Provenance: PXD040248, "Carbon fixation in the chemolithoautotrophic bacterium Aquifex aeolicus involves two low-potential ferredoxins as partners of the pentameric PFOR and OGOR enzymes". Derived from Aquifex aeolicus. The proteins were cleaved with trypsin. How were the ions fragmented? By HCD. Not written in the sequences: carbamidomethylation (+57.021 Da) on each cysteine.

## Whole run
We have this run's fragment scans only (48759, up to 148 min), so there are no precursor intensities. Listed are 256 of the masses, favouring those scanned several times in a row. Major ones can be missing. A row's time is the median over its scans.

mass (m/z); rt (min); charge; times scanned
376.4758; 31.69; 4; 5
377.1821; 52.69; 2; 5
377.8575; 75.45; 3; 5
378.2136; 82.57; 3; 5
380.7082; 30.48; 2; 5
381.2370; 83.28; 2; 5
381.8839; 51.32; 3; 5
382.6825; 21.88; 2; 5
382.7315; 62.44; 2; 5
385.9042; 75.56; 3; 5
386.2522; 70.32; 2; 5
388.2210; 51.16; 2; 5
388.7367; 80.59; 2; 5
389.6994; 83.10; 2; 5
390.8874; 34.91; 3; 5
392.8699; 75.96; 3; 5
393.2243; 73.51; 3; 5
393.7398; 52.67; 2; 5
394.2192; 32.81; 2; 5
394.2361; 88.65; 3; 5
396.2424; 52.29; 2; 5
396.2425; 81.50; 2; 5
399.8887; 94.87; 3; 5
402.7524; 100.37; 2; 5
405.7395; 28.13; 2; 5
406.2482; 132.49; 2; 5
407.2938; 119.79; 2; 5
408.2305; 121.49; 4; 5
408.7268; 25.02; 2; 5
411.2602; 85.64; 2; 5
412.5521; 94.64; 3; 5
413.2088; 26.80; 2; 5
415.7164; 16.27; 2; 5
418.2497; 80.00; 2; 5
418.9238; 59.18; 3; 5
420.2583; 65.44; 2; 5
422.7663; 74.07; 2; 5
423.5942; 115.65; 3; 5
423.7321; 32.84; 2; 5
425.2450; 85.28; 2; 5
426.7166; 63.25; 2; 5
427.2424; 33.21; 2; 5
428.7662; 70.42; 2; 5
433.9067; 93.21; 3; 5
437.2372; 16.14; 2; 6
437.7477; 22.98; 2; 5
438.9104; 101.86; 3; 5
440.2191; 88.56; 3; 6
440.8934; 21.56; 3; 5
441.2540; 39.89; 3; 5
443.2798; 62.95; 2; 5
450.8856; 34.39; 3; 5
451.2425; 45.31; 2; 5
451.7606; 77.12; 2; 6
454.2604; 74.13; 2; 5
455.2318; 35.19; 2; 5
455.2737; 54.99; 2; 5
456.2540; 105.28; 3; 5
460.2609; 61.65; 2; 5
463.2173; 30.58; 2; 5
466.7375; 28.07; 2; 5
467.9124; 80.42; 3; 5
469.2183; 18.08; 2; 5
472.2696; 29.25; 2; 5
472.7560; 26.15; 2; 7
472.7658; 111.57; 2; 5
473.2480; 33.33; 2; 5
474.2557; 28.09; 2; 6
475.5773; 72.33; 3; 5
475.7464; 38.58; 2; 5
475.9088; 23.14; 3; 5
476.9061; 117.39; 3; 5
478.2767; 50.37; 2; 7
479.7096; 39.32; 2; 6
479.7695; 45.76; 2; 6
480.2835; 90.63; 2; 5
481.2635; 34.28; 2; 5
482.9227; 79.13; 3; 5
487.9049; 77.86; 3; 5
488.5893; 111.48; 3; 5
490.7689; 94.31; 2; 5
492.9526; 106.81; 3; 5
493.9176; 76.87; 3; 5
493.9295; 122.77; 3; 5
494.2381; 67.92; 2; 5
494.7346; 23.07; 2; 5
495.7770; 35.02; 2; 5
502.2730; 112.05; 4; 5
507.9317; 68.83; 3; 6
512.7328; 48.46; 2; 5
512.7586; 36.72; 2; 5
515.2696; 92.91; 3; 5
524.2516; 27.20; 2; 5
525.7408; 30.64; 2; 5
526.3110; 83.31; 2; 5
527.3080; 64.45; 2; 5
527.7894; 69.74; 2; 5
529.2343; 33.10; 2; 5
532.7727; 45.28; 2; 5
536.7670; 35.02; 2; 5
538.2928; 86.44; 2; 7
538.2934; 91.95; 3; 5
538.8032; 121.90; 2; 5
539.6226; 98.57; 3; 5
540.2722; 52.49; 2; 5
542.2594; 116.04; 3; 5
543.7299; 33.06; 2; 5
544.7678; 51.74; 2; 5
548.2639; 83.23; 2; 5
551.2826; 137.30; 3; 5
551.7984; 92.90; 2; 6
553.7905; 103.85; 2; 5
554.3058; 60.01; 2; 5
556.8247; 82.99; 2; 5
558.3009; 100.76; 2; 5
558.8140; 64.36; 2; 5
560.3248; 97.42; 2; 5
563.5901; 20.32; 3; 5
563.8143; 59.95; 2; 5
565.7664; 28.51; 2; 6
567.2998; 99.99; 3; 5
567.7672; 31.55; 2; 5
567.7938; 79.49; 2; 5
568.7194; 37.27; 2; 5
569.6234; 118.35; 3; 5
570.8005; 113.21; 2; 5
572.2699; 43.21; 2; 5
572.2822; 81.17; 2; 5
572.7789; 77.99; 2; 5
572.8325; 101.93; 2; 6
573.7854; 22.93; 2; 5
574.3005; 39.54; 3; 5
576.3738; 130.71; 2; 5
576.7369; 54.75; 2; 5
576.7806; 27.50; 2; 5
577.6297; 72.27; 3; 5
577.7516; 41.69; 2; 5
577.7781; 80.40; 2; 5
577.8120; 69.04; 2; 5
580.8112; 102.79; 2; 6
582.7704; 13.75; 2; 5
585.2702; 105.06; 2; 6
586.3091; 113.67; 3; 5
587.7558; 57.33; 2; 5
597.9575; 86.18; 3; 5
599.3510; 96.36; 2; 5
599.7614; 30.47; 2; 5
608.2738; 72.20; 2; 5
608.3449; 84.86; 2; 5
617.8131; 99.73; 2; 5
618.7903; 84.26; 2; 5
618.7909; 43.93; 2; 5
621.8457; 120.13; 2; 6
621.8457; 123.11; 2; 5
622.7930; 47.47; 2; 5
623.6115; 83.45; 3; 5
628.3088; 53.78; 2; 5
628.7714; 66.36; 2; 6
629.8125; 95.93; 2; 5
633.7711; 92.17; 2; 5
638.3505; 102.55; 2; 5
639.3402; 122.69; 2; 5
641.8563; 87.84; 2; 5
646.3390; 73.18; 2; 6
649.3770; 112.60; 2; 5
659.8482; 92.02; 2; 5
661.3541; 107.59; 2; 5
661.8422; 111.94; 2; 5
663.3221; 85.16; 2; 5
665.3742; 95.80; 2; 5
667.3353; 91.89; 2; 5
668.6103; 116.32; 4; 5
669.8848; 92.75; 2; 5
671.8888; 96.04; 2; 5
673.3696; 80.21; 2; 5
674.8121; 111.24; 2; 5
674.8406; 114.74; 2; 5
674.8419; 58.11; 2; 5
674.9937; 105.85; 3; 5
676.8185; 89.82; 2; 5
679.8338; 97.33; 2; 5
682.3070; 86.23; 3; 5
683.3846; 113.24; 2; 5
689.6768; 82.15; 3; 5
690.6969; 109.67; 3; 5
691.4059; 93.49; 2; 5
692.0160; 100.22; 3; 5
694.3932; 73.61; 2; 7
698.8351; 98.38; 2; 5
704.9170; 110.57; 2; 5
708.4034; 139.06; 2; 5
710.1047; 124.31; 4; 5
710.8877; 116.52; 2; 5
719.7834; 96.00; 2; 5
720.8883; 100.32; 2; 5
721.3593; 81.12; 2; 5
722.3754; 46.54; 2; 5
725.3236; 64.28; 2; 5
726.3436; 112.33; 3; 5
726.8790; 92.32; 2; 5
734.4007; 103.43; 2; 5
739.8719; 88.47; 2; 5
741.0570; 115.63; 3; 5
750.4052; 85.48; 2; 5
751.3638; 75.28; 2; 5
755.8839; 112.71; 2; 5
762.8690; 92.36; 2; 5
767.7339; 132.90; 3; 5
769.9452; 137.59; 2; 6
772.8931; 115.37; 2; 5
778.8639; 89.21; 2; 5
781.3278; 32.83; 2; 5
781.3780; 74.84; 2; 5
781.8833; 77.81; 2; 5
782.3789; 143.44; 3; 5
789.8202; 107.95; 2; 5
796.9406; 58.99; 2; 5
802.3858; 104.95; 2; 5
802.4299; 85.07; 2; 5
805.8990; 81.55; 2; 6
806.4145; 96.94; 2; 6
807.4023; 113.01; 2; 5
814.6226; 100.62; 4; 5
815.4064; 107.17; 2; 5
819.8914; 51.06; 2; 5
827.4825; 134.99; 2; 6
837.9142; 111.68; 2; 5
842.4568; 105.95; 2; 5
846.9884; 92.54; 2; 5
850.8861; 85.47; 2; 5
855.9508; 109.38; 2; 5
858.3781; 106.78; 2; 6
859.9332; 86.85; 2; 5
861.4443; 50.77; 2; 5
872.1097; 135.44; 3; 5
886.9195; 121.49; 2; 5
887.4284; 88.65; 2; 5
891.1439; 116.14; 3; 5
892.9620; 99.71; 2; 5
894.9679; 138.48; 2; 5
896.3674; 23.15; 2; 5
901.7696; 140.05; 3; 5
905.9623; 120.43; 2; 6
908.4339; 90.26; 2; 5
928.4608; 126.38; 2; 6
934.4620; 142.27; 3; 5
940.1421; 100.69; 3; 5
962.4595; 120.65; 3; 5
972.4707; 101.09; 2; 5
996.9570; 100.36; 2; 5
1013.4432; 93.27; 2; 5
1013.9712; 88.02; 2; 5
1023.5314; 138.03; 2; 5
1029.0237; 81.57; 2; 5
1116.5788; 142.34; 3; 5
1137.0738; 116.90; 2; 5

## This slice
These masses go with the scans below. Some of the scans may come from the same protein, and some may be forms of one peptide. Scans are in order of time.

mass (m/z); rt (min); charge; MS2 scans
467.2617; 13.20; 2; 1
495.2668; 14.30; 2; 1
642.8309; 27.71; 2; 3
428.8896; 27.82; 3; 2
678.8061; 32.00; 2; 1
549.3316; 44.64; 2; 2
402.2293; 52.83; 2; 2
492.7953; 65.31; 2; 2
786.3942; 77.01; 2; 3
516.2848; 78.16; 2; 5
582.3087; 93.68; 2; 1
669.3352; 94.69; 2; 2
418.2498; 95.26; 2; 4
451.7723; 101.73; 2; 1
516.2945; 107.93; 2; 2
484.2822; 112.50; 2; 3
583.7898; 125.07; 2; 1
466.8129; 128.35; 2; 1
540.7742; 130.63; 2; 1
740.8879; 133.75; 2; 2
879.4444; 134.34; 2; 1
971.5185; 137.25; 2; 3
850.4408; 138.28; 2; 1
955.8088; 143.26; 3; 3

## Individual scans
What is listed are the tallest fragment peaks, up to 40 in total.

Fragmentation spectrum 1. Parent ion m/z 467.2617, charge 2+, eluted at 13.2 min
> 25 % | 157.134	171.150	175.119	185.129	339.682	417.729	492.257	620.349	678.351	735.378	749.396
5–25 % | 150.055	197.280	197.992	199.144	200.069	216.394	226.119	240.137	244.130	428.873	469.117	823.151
Top hit: VVDKPGYR
Conf.: 0.95
Protein: Hemolysin (tly, O66971)
Interpreted peaks: 171.150: a2, 175.119: y1, 199.144: b2, 244.130: internal DK, 417.729: y7(2+), 492.257: y4, 620.349: y5, 735.378: y6

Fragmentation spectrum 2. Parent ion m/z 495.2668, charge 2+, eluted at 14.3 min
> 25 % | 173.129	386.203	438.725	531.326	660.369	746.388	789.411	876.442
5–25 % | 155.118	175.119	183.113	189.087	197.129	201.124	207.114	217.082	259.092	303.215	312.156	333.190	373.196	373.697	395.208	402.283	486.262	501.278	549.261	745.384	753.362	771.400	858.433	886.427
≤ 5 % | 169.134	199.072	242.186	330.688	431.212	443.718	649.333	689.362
Top hit: LSEEEVKR
Conf.: 0.99
Protein: Putative pterin-4-alpha-carbinolamine dehydratase (aq_049, O66462)
Interpreted peaks: 173.129: a2, 175.119: y1, 183.113: b2-H2O, 189.087: internal SE-CO, 199.072: internal SE-H2O, 201.124: b2, 217.082: internal SE, 259.092: internal EE, 303.215: y2, 312.156: b3-H2O, 330.688: y5(2+), 386.203: y6-H2O(2+), 395.208: y6(2+), 402.283: y3, 438.725: y7(2+), 486.262: precursor-H2O(2+), 531.326: y4, 660.369: y5, 771.400: y6-H2O, 789.411: y6, 858.433: y7-H2O, 876.442: y7

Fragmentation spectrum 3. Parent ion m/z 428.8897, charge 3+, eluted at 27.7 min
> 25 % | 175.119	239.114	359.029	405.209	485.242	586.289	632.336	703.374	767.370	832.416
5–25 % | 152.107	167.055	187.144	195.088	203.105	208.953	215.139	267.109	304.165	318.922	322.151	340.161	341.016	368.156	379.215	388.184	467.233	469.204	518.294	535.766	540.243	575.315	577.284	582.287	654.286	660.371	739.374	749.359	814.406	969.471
Top hit: LTTHEAGGITER
Conf.: 0.99
Protein: Putative pterin-4-alpha-carbinolamine dehydratase (aq_049, O66462)
Interpreted peaks: 175.119: y1, 187.144: a2, 203.105: y3(2+), 215.139: b2, 239.114: internal TH, 267.109: internal HE, 304.165: y2, 322.151: internal TTH-H2O, 340.161: internal TTH, 368.156: internal THE, 388.184: y3-NH3, 405.209: y3, 469.204: internal TTHE, 485.242: y9(2+), 518.294: y4, 535.766: y10(2+), 575.315: y5, 577.284: y11-H2O(2+), 582.287: b5, 586.289: y11(2+), 632.336: y6, 703.374: y7, 739.374: a8, 749.359: b8-H2O, 767.370: b8, 814.406: y8-H2O, 832.416: y8, 969.471: y9

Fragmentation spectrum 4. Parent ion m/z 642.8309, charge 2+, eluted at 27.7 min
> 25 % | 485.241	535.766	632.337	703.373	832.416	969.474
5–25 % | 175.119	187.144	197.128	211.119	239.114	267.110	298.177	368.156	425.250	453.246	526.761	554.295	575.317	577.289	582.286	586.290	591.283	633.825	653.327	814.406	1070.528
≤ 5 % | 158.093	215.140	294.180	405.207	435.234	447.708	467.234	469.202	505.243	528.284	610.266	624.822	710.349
The same neutral mass as scan 3, in a different charge state and at about the same time. Recurring here: scan 3's y5, y6, y7, y8, y9, y9(2+), y10(2+) and y11(2+).
Top hit: LTTHEAGGITER
Conf.: 0.99
Protein: Putative pterin-4-alpha-carbinolamine dehydratase (aq_049, O66462)
Interpreted peaks: 158.093: y1-NH3, 175.119: y1, 187.144: a2, 197.128: b2-H2O, 211.119: internal TH-CO, 215.140: b2, 239.114: internal TH, 267.110: internal HE, 298.177: b3-H2O, 368.156: internal THE, 405.207: y3, 425.250: a4, 435.234: b4-H2O, 453.246: b4, 469.202: internal TTHE, 485.241: y9(2+), 526.761: y10-H2O(2+), 535.766: y10(2+), 554.295: a5, 575.317: y5, 577.289: y11-H2O(2+), 582.286: b5, 586.290: y11(2+), 632.337: y6, 633.825: precursor-H2O(2+), 653.327: b6, 703.373: y7, 710.349: b7, 814.406: y8-H2O, 832.416: y8, 969.474: y9, 1070.528: y10

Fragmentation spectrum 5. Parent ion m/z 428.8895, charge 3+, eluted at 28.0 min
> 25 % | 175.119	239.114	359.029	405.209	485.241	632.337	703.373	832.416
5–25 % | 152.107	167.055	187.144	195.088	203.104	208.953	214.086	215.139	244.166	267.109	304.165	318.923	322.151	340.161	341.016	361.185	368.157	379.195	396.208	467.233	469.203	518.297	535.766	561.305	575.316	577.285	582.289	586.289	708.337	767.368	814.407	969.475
The same neutral mass as scan 4, at another charge and at about the same time. The peaks in common include that scan's y5, y6, y7, y8, y9, y9(2+), y10(2+) and y11(2+).
Top hit: LTTHEAGGITER
Conf.: 0.99
Protein: Putative pterin-4-alpha-carbinolamine dehydratase (aq_049, O66462)
Interpreted peaks: 175.119: y1, 187.144: a2, 203.104: internal TT, 215.139: b2, 239.114: internal TH, 267.109: internal HE, 304.165: y2, 322.151: internal TTH-H2O, 340.161: internal TTH, 368.157: internal THE, 405.209: y3, 469.203: internal TTHE, 485.241: y9(2+), 518.297: y4, 535.766: y10(2+), 575.316: y5, 577.285: y11-H2O(2+), 582.289: b5, 586.289: y11(2+), 632.337: y6, 703.373: y7, 767.368: b8, 814.407: y8-H2O, 832.416: y8, 969.475: y9

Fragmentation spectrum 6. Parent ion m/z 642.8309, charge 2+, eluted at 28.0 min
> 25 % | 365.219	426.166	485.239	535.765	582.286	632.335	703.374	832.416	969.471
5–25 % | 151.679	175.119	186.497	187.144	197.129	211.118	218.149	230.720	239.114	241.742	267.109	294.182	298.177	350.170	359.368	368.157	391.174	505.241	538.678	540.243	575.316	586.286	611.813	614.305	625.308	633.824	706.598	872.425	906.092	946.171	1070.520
Same precursor as scan 4 and at about the same time. The peaks in common include scan 4's y6, y7, y8, y9, y9(2+), y10, y10(2+) and y11(2+).
Top hit: LTTHEAGGITER
Conf.: 0.99
Protein: Putative pterin-4-alpha-carbinolamine dehydratase (aq_049, O66462)
Interpreted peaks: 175.119: y1, 187.144: a2, 197.129: b2-H2O, 211.118: internal TH-CO, 239.114: internal TH, 267.109: internal HE, 298.177: b3-H2O, 368.157: internal THE, 485.239: y9(2+), 535.765: y10(2+), 575.316: y5, 582.286: b5, 586.286: y11(2+), 632.335: y6, 633.824: precursor-H2O(2+), 703.374: y7, 832.416: y8, 969.471: y9, 1070.520: y10

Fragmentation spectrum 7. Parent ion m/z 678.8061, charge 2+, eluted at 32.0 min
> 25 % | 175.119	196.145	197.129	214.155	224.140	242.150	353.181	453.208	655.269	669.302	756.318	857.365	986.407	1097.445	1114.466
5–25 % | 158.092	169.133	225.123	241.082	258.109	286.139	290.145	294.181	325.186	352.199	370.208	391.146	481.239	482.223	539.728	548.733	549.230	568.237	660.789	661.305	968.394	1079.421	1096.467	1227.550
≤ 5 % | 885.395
Top hit: no peptide assigned

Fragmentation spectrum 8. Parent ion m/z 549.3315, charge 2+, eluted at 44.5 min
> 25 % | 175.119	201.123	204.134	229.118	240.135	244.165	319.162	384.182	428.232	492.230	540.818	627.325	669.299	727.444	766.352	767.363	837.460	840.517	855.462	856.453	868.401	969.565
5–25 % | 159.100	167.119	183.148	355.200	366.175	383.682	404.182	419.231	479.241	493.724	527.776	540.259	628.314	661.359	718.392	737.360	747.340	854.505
Top hit: KEIEIIQPK
Conf.: 0.99
Protein: Type-4 uracil-DNA glycosylase (dplF, O67598)
Interpreted peaks: 240.135: b2-H2O, 244.165: y2, 355.200: y3-NH3, 540.818: precursor-NH3(2+), 727.444: y6, 837.460: b7-NH3, 840.517: y7, 854.505: b7, 969.565: y8

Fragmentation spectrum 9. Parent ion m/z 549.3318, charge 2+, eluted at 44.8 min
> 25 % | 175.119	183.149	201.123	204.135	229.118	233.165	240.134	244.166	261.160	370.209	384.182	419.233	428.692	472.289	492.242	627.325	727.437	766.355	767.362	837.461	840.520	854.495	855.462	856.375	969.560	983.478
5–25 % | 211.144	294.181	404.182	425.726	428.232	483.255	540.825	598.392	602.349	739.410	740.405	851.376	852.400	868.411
The same precursor as scan 8 and at about the same time. The peaks in common include that scan's b7, y2, y6, y7 and y8.
Top hit: KEIEIIQPK
Conf.: 0.99
Protein: Type-4 uracil-DNA glycosylase (dplF, O67598)
Interpreted peaks: 240.134: b2-H2O, 244.166: y2, 540.825: precursor-NH3(2+), 598.392: y5, 727.437: y6, 840.520: y7, 854.495: b7, 969.560: y8

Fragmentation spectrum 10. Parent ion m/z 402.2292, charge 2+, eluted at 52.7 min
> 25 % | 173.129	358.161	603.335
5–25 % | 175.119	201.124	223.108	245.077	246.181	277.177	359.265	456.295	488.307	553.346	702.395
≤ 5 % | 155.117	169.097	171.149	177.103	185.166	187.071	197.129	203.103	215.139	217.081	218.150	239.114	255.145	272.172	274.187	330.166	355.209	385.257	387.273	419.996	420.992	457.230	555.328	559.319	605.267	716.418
Top hit: SIDELVK
Conf.: 0.99
Protein: Putative pterin-4-alpha-carbinolamine dehydratase (aq_049, O66462)
Interpreted peaks: 173.129: a2, 201.124: b2, 217.081: internal DE-CO, 245.077: internal DE, 246.181: y2, 358.161: internal IDE, 359.265: y3, 457.230: internal DELV, 488.307: y4, 603.335: y5, 716.418: y6

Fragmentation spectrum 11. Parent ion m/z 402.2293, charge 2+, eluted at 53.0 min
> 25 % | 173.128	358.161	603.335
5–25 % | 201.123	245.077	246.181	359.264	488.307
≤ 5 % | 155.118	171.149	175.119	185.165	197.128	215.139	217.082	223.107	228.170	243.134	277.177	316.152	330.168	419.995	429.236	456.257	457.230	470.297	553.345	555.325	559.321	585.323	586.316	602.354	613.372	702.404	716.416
The same precursor as scan 10 and at about the same time. Shared peaks include scan 10's b2, y2, y3, y4, y5 and y6.
Top hit: SIDELVK
Conf.: 0.99
Protein: Putative pterin-4-alpha-carbinolamine dehydratase (aq_049, O66462)
Interpreted peaks: 173.128: a2, 201.123: b2, 215.139: internal EL-CO, 217.082: internal DE-CO, 228.170: y2-H2O, 243.134: internal EL, 245.077: internal DE, 246.181: y2, 316.152: b3, 358.161: internal IDE, 359.264: y3, 457.230: internal DELV, 470.297: y4-H2O, 488.307: y4, 585.323: y5-H2O, 603.335: y5, 716.416: y6

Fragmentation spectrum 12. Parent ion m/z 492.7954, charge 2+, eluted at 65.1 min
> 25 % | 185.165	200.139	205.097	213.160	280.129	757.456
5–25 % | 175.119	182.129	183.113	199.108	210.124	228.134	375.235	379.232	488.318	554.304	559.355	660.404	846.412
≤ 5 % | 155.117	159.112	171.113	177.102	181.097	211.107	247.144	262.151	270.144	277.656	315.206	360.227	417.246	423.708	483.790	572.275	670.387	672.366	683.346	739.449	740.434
Top hit: QVPTAILSR
Conf.: 0.99
Protein: Molybdopterin adenylyltransferase (mog, O66472)
Interpreted peaks: 171.113: internal PT-CO, 175.119: y1, 181.097: internal PT-H2O, 199.108: internal PT, 200.139: a2, 210.124: b2-H2O, 211.107: b2-NH3, 228.134: b2, 262.151: y2, 270.144: internal PTA, 375.235: y3, 379.232: y7(2+), 483.790: precursor-H2O(2+), 488.318: y4, 559.355: y5, 660.404: y6, 739.449: y7-H2O, 740.434: y7-NH3, 757.456: y7

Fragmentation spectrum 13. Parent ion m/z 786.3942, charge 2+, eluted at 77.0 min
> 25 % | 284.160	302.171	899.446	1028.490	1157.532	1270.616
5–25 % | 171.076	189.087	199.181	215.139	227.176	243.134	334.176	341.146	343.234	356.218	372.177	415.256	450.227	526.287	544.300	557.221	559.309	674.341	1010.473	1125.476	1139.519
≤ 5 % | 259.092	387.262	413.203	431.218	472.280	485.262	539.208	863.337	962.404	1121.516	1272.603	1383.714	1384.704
Top hit: STLLEEPQDSEPVK
Conf.: 0.99
Protein: Methyltransferase type 11 domain-containing protein (aq_1270, O67307)
Interpreted peaks: 171.076: b2-H2O, 189.087: b2, 199.181: internal LL-CO, 215.139: internal TL, 227.176: internal LL, 243.134: internal LE, 259.092: internal EE, 284.160: b3-H2O, 302.171: b3, 341.146: internal PQD, 343.234: y3, 356.218: internal LLE, 372.177: internal LEE, 387.262: a4, 413.203: internal SEPV, 415.256: b4, 450.227: y8(2+), 472.280: y4, 485.262: internal LLEE, 526.287: b5-H2O, 544.300: b5, 557.221: internal PQDSE, 559.309: y5, 674.341: y6, 899.446: y8, 1010.473: y9-H2O, 1028.490: y9, 1139.519: y10-H2O, 1157.532: y10, 1270.616: y11

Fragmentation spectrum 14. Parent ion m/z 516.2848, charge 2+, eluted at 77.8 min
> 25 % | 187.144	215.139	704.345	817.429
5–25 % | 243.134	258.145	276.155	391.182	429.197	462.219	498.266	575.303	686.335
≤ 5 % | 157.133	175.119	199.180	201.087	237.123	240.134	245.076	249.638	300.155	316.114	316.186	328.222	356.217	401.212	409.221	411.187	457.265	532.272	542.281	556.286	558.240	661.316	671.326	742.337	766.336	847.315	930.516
Top hit: TLIELADEK
Conf.: 0.99
Protein: Molybdopterin adenylyltransferase (mog, O66472)
Interpreted peaks: 187.144: a2, 215.139: b2, 243.134: internal IE, 245.076: internal DE, 258.145: y2-H2O, 276.155: y2, 300.155: internal LAD, 316.114: internal ADE, 328.222: b3, 356.217: internal LIE, 391.182: y3, 409.221: y7(2+), 429.197: internal ELAD, 457.265: b4, 462.219: y4, 575.303: y5, 686.335: y6-H2O, 704.345: y6, 817.429: y7, 930.516: y8

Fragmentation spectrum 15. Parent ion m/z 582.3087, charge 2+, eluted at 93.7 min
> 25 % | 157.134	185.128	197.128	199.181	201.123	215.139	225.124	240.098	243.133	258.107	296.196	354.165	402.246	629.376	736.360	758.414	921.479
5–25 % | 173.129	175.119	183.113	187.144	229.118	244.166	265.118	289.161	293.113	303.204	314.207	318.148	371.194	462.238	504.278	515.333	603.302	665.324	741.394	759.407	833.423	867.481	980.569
Top hit: EIYENLLNR
Conf.: 0.99
Protein: Uncharacterized protein (aq_854, O67021)
Interpreted peaks: 175.119: y1, 215.139: a2, 225.124: b2-H2O, 243.133: b2, 265.118: internal YE-CO, 289.161: y2, 293.113: internal YE, 371.194: y6-NH3(2+), 402.246: y3, 515.333: y4, 629.376: y5, 741.394: y6-NH3, 758.414: y6, 921.479: y7

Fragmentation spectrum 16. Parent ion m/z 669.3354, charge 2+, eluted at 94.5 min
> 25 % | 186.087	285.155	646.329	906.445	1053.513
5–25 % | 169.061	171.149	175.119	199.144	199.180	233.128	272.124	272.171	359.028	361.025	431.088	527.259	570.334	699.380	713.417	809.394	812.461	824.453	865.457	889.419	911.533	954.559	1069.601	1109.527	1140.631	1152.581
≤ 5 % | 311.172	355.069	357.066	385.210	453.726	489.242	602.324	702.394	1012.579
Top hit: GQVFPYPYNPR
Conf.: 0.99
Protein: Type-4 uracil-DNA glycosylase (dplF, O67598)
Interpreted peaks: 169.061: b2-NH3, 175.119: y1, 186.087: b2, 272.171: y2, 285.155: b3, 453.726: y7(2+), 527.259: y8(2+), 646.329: y5, 809.394: y6, 889.419: y7-NH3, 906.445: y7, 1053.513: y8, 1152.581: y9
Another precursor seems to contribute: VVAGTVLEGQIPR (2+), giving 199.144: b2, 570.334: y5, 699.380: y6, 812.461: y7, 911.533: y8, 1012.579: y9, 1069.601: y10, 1140.631: y11

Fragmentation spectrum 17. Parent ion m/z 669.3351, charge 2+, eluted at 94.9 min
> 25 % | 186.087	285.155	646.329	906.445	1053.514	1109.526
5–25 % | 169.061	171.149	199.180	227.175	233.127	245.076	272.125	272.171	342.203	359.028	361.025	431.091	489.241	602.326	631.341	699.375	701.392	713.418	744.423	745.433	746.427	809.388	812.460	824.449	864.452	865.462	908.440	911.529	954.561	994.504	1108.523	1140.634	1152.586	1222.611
Same precursor as scan 16 and at about the same time. Shared peaks include scan 16's b2, b3, y2, y5, y6, y7, y8 and y9.
Top hit: GQVFPYPYNPR
Conf.: 0.99
Protein: Type-4 uracil-DNA glycosylase (dplF, O67598)
Interpreted peaks: 169.061: b2-NH3, 186.087: b2, 272.171: y2, 285.155: b3, 646.329: y5, 809.388: y6, 906.445: y7, 1053.514: y8, 1152.586: y9
Another precursor seems to contribute: ILDEYVIGQER (2+), giving 227.175: b2, 342.203: b3, 489.241: y4, 602.326: y5, 701.392: y6, 864.452: y7, 1108.523: y9

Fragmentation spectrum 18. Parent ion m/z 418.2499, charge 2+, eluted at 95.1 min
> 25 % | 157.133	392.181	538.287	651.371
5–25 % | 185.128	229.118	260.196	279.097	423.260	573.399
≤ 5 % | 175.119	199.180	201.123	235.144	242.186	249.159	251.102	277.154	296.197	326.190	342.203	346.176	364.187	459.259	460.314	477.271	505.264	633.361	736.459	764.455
Top hit: AIIDYLK
Conf.: 0.99
Protein: Molybdopterin adenylyltransferase (mog, O66472)
Interpreted peaks: 157.133: a2, 185.128: b2, 201.123: internal ID-CO, 229.118: internal ID, 242.186: y2-H2O, 249.159: internal YL-CO, 251.102: internal DY-CO, 260.196: y2, 277.154: internal YL, 279.097: internal DY, 326.190: y5(2+), 342.203: internal IID, 392.181: internal IDY, 423.260: y3, 505.264: internal IIDY, 538.287: y4, 633.361: y5-H2O, 651.371: y5, 764.455: y6

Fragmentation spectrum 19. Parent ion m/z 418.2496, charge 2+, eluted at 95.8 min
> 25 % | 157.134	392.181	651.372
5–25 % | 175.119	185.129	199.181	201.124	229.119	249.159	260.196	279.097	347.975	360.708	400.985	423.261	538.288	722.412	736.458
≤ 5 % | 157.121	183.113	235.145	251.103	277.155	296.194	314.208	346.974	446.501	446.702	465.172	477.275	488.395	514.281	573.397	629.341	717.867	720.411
Same precursor as scan 18. The peaks in common include scan 18's b2, y2, y3, y4 and y5.
Top hit: AIIDYLK
Conf.: 0.98
Protein: Molybdopterin adenylyltransferase (mog, O66472)
Interpreted peaks: 157.134: a2, 185.129: b2, 201.124: internal ID-CO, 229.119: internal ID, 249.159: internal YL-CO, 251.103: internal DY-CO, 260.196: y2, 277.155: internal YL, 279.097: internal DY, 392.181: internal IDY, 423.261: y3, 538.288: y4, 651.372: y5

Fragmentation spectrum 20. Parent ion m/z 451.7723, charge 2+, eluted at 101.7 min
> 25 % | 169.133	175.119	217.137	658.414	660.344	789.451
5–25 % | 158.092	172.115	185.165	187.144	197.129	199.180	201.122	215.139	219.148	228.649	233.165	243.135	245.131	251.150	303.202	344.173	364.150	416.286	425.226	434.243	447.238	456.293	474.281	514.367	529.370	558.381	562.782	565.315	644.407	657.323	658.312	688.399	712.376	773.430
Top hit: LMELLGVK
Conf.: 0.99
Protein: Diadenylate cyclase (dacA, O67447)
Interpreted peaks: 217.137: a2, 245.131: b2, 303.202: y3, 416.286: y4, 529.370: y5, 658.414: y6, 789.451: y7

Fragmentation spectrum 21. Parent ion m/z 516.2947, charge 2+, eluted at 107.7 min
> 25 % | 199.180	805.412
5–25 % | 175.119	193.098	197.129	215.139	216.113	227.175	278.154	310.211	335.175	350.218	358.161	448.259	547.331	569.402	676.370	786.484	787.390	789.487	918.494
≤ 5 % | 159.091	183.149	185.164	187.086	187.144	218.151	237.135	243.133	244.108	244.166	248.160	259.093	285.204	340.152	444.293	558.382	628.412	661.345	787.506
Top hit: LIEEVLGMK
Conf.: 0.99
Protein: Type-4 uracil-DNA glycosylase (dplF, O67598)
Interpreted peaks: 199.180: a2, 215.139: internal IE-CO, 227.175: b2, 243.133: internal IE, 259.093: internal EE, 278.154: y2, 335.175: y3, 340.152: internal EEV-H2O, 358.161: internal EEV, 448.259: y4, 547.331: y5, 676.370: y6, 805.412: y7, 918.494: y8

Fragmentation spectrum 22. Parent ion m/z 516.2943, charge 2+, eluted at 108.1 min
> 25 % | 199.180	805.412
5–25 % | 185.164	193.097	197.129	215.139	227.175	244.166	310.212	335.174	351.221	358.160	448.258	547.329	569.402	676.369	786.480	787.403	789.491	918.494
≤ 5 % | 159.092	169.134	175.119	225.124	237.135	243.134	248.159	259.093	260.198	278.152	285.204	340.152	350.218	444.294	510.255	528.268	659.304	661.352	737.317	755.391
The same precursor as scan 21 and at about the same time. Shared peaks include scan 21's b2, y2, y3, y4, y5, y6, y7 and y8.
Top hit: LIEEVLGMK
Conf.: 0.99
Protein: Type-4 uracil-DNA glycosylase (dplF, O67598)
Interpreted peaks: 199.180: a2, 215.139: internal IE-CO, 225.124: internal IE-H2O, 227.175: b2, 243.134: internal IE, 259.093: internal EE, 278.152: y2, 335.174: y3, 340.152: internal EEV-H2O, 358.160: internal EEV, 448.258: y4, 547.329: y5, 676.369: y6, 787.403: y7-H2O, 805.412: y7, 918.494: y8

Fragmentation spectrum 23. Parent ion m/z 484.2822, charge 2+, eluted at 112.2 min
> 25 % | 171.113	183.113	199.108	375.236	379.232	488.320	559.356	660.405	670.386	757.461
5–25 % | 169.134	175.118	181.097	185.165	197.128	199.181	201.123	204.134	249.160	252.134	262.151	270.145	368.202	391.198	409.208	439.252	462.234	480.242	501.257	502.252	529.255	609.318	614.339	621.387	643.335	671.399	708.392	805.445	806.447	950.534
Against scan 12, the neutral mass is about 17.03 Da lighter. The peaks in common include scan 12's y1, y2, y3, y4, y5, y6, y7 and y7(2+).
Top hit: (-17.03)-QVPTAILSR
Conf.: 0.99
Protein: Molybdopterin adenylyltransferase (mog, O66472)
Interpreted peaks: 169.134: internal VP-CO, 171.113: internal PT-CO, 175.118: y1, 181.097: internal PT-H2O, 183.113: a2, 197.128: internal VP, 199.108: internal PT, 201.123: internal LS, 252.134: internal PTA-H2O, 262.151: y2, 270.145: internal PTA, 375.236: y3, 379.232: y7(2+), 391.198: b4-H2O, 409.208: b4, 462.234: b5-H2O, 480.242: b5, 488.320: y4, 559.356: y5, 660.405: y6, 757.461: y7

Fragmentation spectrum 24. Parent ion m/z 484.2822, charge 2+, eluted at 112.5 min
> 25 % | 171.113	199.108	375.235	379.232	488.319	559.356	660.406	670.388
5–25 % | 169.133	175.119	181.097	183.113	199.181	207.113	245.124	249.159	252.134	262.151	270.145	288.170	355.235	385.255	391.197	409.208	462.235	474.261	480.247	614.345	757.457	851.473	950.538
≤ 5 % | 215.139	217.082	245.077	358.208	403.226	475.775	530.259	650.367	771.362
The same precursor as scan 23 and at about the same time. Recurring here: that scan's y1, y2, y3, y4, y5, y6, y7 and y7(2+).
Top hit: (-17.03)-QVPTAILSR
Conf.: 0.99
Protein: Molybdopterin adenylyltransferase (mog, O66472)
Interpreted peaks: 171.113: internal PT-CO, 175.119: y1, 181.097: internal PT-H2O, 183.113: a2, 199.108: internal PT, 245.124: y2-NH3, 252.134: internal PTA-H2O, 262.151: y2, 270.145: internal PTA, 358.208: y3-NH3, 375.235: y3, 379.232: y7(2+), 391.197: b4-H2O, 409.208: b4, 462.235: b5-H2O, 480.247: b5, 488.319: y4, 559.356: y5, 660.406: y6, 757.457: y7

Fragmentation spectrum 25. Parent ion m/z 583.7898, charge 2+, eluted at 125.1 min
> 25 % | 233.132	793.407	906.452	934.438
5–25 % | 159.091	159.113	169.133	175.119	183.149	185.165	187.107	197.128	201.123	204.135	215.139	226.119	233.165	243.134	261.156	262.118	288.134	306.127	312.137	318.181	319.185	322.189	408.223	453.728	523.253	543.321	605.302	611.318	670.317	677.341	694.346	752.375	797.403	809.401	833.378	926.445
Top hit: M(+15.99)LPGFGELMR
Conf.: 0.99
Protein: Molybdopterin adenylyltransferase (mog, O66472)
Interpreted peaks: 175.119: y1, 197.128: b2-CH4SO, 233.132: a2, 262.118: internal GFG, 453.728: y8(2+), 605.302: y5, 752.375: y6, 809.401: y7, 906.452: y8

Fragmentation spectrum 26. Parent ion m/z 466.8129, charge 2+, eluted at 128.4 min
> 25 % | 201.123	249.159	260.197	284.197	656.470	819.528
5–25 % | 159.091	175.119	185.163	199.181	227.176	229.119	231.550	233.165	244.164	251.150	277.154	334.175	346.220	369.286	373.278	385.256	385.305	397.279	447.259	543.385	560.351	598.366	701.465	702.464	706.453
Top hit: LYLGLILK
Conf.: 0.99
Protein: Methyltransferase type 11 domain-containing protein (aq_1270, O67307)
Interpreted peaks: 199.181: internal LI-CO, 227.176: internal LI, 249.159: a2, 260.197: y2, 277.154: b2, 284.197: internal LGL, 334.175: internal YLG, 373.278: y3, 397.279: internal LGLI, 447.259: b4, 543.385: y5, 656.470: y6, 819.528: y7

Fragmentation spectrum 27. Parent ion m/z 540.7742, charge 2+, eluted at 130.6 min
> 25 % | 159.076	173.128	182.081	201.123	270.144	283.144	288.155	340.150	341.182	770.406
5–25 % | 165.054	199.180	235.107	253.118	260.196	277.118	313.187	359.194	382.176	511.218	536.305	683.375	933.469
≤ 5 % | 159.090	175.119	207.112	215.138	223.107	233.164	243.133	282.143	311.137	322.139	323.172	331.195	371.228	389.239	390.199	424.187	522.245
Top hit: FYSFFELK
Conf.: 0.99
Protein: Methyltransferase type 11 domain-containing protein (aq_1270, O67307)
Interpreted peaks: 260.196: y2, 283.144: a2, 311.137: b2, 371.228: y3-H2O, 389.239: y3, 536.305: y4, 683.375: y5, 770.406: y6, 933.469: y7

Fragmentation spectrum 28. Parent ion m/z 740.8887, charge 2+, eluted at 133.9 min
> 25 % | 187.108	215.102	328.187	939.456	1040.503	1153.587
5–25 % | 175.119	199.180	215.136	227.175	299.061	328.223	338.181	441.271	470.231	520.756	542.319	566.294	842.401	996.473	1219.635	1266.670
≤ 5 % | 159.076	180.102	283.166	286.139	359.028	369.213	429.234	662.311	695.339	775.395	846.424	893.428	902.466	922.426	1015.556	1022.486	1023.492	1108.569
Top hit: DVIITPFEVEYR
Conf.: 0.99
Protein: Molybdopterin adenylyltransferase (mog, O66472)
Interpreted peaks: 175.119: y1, 187.108: a2, 199.180: internal II-CO, 215.102: b2, 227.175: internal II, 328.187: b3, 328.223: internal IIT, 338.181: y2, 441.271: b4, 470.231: y7(2+), 520.756: y8(2+), 542.319: b5, 566.294: y4, 695.339: y5, 842.401: y6, 922.426: y7-NH3, 939.456: y7, 1022.486: y8-H2O, 1023.492: y8-H2O isotope, 1040.503: y8, 1153.587: y9, 1266.670: y10

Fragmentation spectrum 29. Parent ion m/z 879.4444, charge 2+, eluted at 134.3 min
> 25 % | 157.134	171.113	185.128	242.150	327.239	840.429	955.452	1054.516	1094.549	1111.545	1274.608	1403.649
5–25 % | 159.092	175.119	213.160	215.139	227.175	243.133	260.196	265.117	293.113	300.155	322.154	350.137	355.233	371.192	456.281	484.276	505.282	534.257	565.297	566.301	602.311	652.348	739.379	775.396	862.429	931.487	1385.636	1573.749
Top hit: ALGIEYGVDTSFNMLK
Conf.: 0.99
Protein: Methyltransferase type 11 domain-containing protein (aq_1270, O67307)
Interpreted peaks: 157.134: a2, 171.113: internal LG, 185.128: b2, 215.139: internal IE-CO, 242.150: b3, 243.133: internal IE, 260.196: y2, 265.117: internal EY-CO, 293.113: internal EY, 300.155: internal GIE, 327.239: a4, 350.137: internal EYG, 355.233: b4, 456.281: a5, 484.276: b5, 505.282: y4, 652.348: y5, 739.379: y6, 840.429: y7, 955.452: y8, 1054.516: y9, 1111.545: y10, 1274.608: y11, 1385.636: y12-H2O, 1403.649: y12, 1573.749: y14

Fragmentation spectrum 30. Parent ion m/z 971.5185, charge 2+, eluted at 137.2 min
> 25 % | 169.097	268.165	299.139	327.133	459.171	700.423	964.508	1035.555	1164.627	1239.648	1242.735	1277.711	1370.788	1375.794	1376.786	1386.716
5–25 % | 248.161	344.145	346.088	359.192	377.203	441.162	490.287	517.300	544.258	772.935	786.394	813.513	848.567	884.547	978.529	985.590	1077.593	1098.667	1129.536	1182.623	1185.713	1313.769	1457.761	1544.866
Top hit: YYAPAVLSLGNLYLQEK
Conf.: 0.99
Protein: Uncharacterized protein (aq_854, O67021)
Interpreted peaks: 268.165: internal PAV, 299.139: a2, 327.133: b2, 517.300: y4, 772.935: y14(2+), 964.508: y8, 978.529: b9, 1035.555: b10, 1077.593: y9, 1164.627: y10, 1277.711: y11, 1376.786: y12, 1544.866: y14
Another precursor seems to contribute: VALSNAFGFGGTNATLVFR (2+), giving 1182.623: y11, 1239.648: y12, 1386.716: y13, 1457.761: y14

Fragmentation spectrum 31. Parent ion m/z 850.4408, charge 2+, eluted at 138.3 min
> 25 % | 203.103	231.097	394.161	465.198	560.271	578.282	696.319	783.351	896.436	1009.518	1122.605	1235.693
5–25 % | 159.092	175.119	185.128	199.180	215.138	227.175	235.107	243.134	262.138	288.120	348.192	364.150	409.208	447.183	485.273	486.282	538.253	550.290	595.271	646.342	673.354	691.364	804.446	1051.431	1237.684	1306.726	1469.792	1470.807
Top hit: TEYALLLLSTGEFDK
Conf.: 0.99
Protein: Uncharacterized protein (aq_854, O67021)
Interpreted peaks: 185.128: internal AL, 199.180: internal LL-CO, 203.103: a2, 227.175: internal LL, 231.097: b2, 235.107: internal YA, 262.138: y2, 288.120: internal TGE, 348.192: internal YAL, 364.150: internal EYA, 394.161: b3, 409.208: y3, 447.183: b4-H2O, 465.198: b4, 538.253: y4, 550.290: a5, 560.271: b5-H2O, 578.282: b5, 595.271: y5, 673.354: b6-H2O, 691.364: b6, 696.319: y6, 783.351: y7, 804.446: b7, 896.436: y8, 1009.518: y9, 1122.605: y10, 1235.693: y11, 1306.726: y12, 1469.792: y13, 1470.807: y13 isotope

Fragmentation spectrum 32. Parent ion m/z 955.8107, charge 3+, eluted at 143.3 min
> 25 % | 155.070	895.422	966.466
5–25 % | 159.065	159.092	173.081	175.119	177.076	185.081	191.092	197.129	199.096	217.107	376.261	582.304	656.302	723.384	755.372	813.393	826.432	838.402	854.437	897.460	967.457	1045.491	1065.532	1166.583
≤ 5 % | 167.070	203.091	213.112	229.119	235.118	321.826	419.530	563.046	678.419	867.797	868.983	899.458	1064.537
Top hit: not identified

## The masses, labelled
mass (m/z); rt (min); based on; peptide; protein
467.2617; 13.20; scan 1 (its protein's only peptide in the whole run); VVDKPGYR; tly (rests on one peptide)
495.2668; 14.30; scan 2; LSEEEVKR; aq_049
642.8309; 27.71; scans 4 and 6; LTTHEAGGITER; aq_049
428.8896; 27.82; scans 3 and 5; LTTHEAGGITER; aq_049
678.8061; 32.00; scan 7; not assigned; -
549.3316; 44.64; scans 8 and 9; KEIEIIQPK; dplF
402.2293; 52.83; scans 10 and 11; SIDELVK; aq_049
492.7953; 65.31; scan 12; QVPTAILSR; mog
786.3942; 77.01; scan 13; STLLEEPQDSEPVK; Methyltransferase type 11 domain-containing protein (O67307)
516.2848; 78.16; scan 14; TLIELADEK; mog
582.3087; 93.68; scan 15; EIYENLLNR; Uncharacterized protein (O67021)
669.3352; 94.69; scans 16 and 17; GQVFPYPYNPR; dplF
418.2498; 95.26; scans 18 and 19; AIIDYLK; mog
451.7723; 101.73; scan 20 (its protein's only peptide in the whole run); LMELLGVK; dacA (rests on one peptide)
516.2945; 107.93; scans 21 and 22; LIEEVLGMK; dplF
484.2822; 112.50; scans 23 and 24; (-17.03)-QVPTAILSR; mog
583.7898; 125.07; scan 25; M(+15.99)LPGFGELMR; mog
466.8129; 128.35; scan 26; LYLGLILK; Methyltransferase type 11 domain-containing protein (O67307)
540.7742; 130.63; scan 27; FYSFFELK; Methyltransferase type 11 domain-containing protein (O67307)
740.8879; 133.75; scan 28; DVIITPFEVEYR; mog
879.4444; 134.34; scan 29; ALGIEYGVDTSFNMLK; Methyltransferase type 11 domain-containing protein (O67307)
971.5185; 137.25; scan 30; YYAPAVLSLGNLYLQEK; Uncharacterized protein (O67021)
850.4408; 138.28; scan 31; TEYALLLLSTGEFDK; Uncharacterized protein (O67021)
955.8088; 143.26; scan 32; not assigned; -

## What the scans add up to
- Scans 2, 3, 4, 5, 6, 10 and 11: 3 peptides of Putative pterin-4-alpha-carbinolamine dehydratase (aq_049, O66462). These scans cover residues 5-12, 70-81 and 88-94 of its 99 residues.
- Scans 8, 9, 16, 17, 21 and 22: 3 peptides of Type-4 uracil-DNA glycosylase (dplF, O67598). These scans cover residues 74-82, 116-124 and 149-159 of its 195 residues.
- Scans 12, 14, 18, 19, 23, 24, 25 and 28: 5 peptides of Molybdopterin adenylyltransferase (mog, O66472). These scans cover residues 29-47, 59-67, 97-106 and 112-120 of its 178 residues.
- Scans 13, 26, 27 and 29: 4 peptides of Methyltransferase type 11 domain-containing protein (aq_1270, O67307). These scans cover residues 41-56, 112-119, 143-150 and 164-177 of its 200 residues.
- Scans 15, 30 and 31: 3 peptides of Uncharacterized protein (aq_854, O67021). These scans cover residues 183-199, 257-271 and 308-316 of its 545 residues.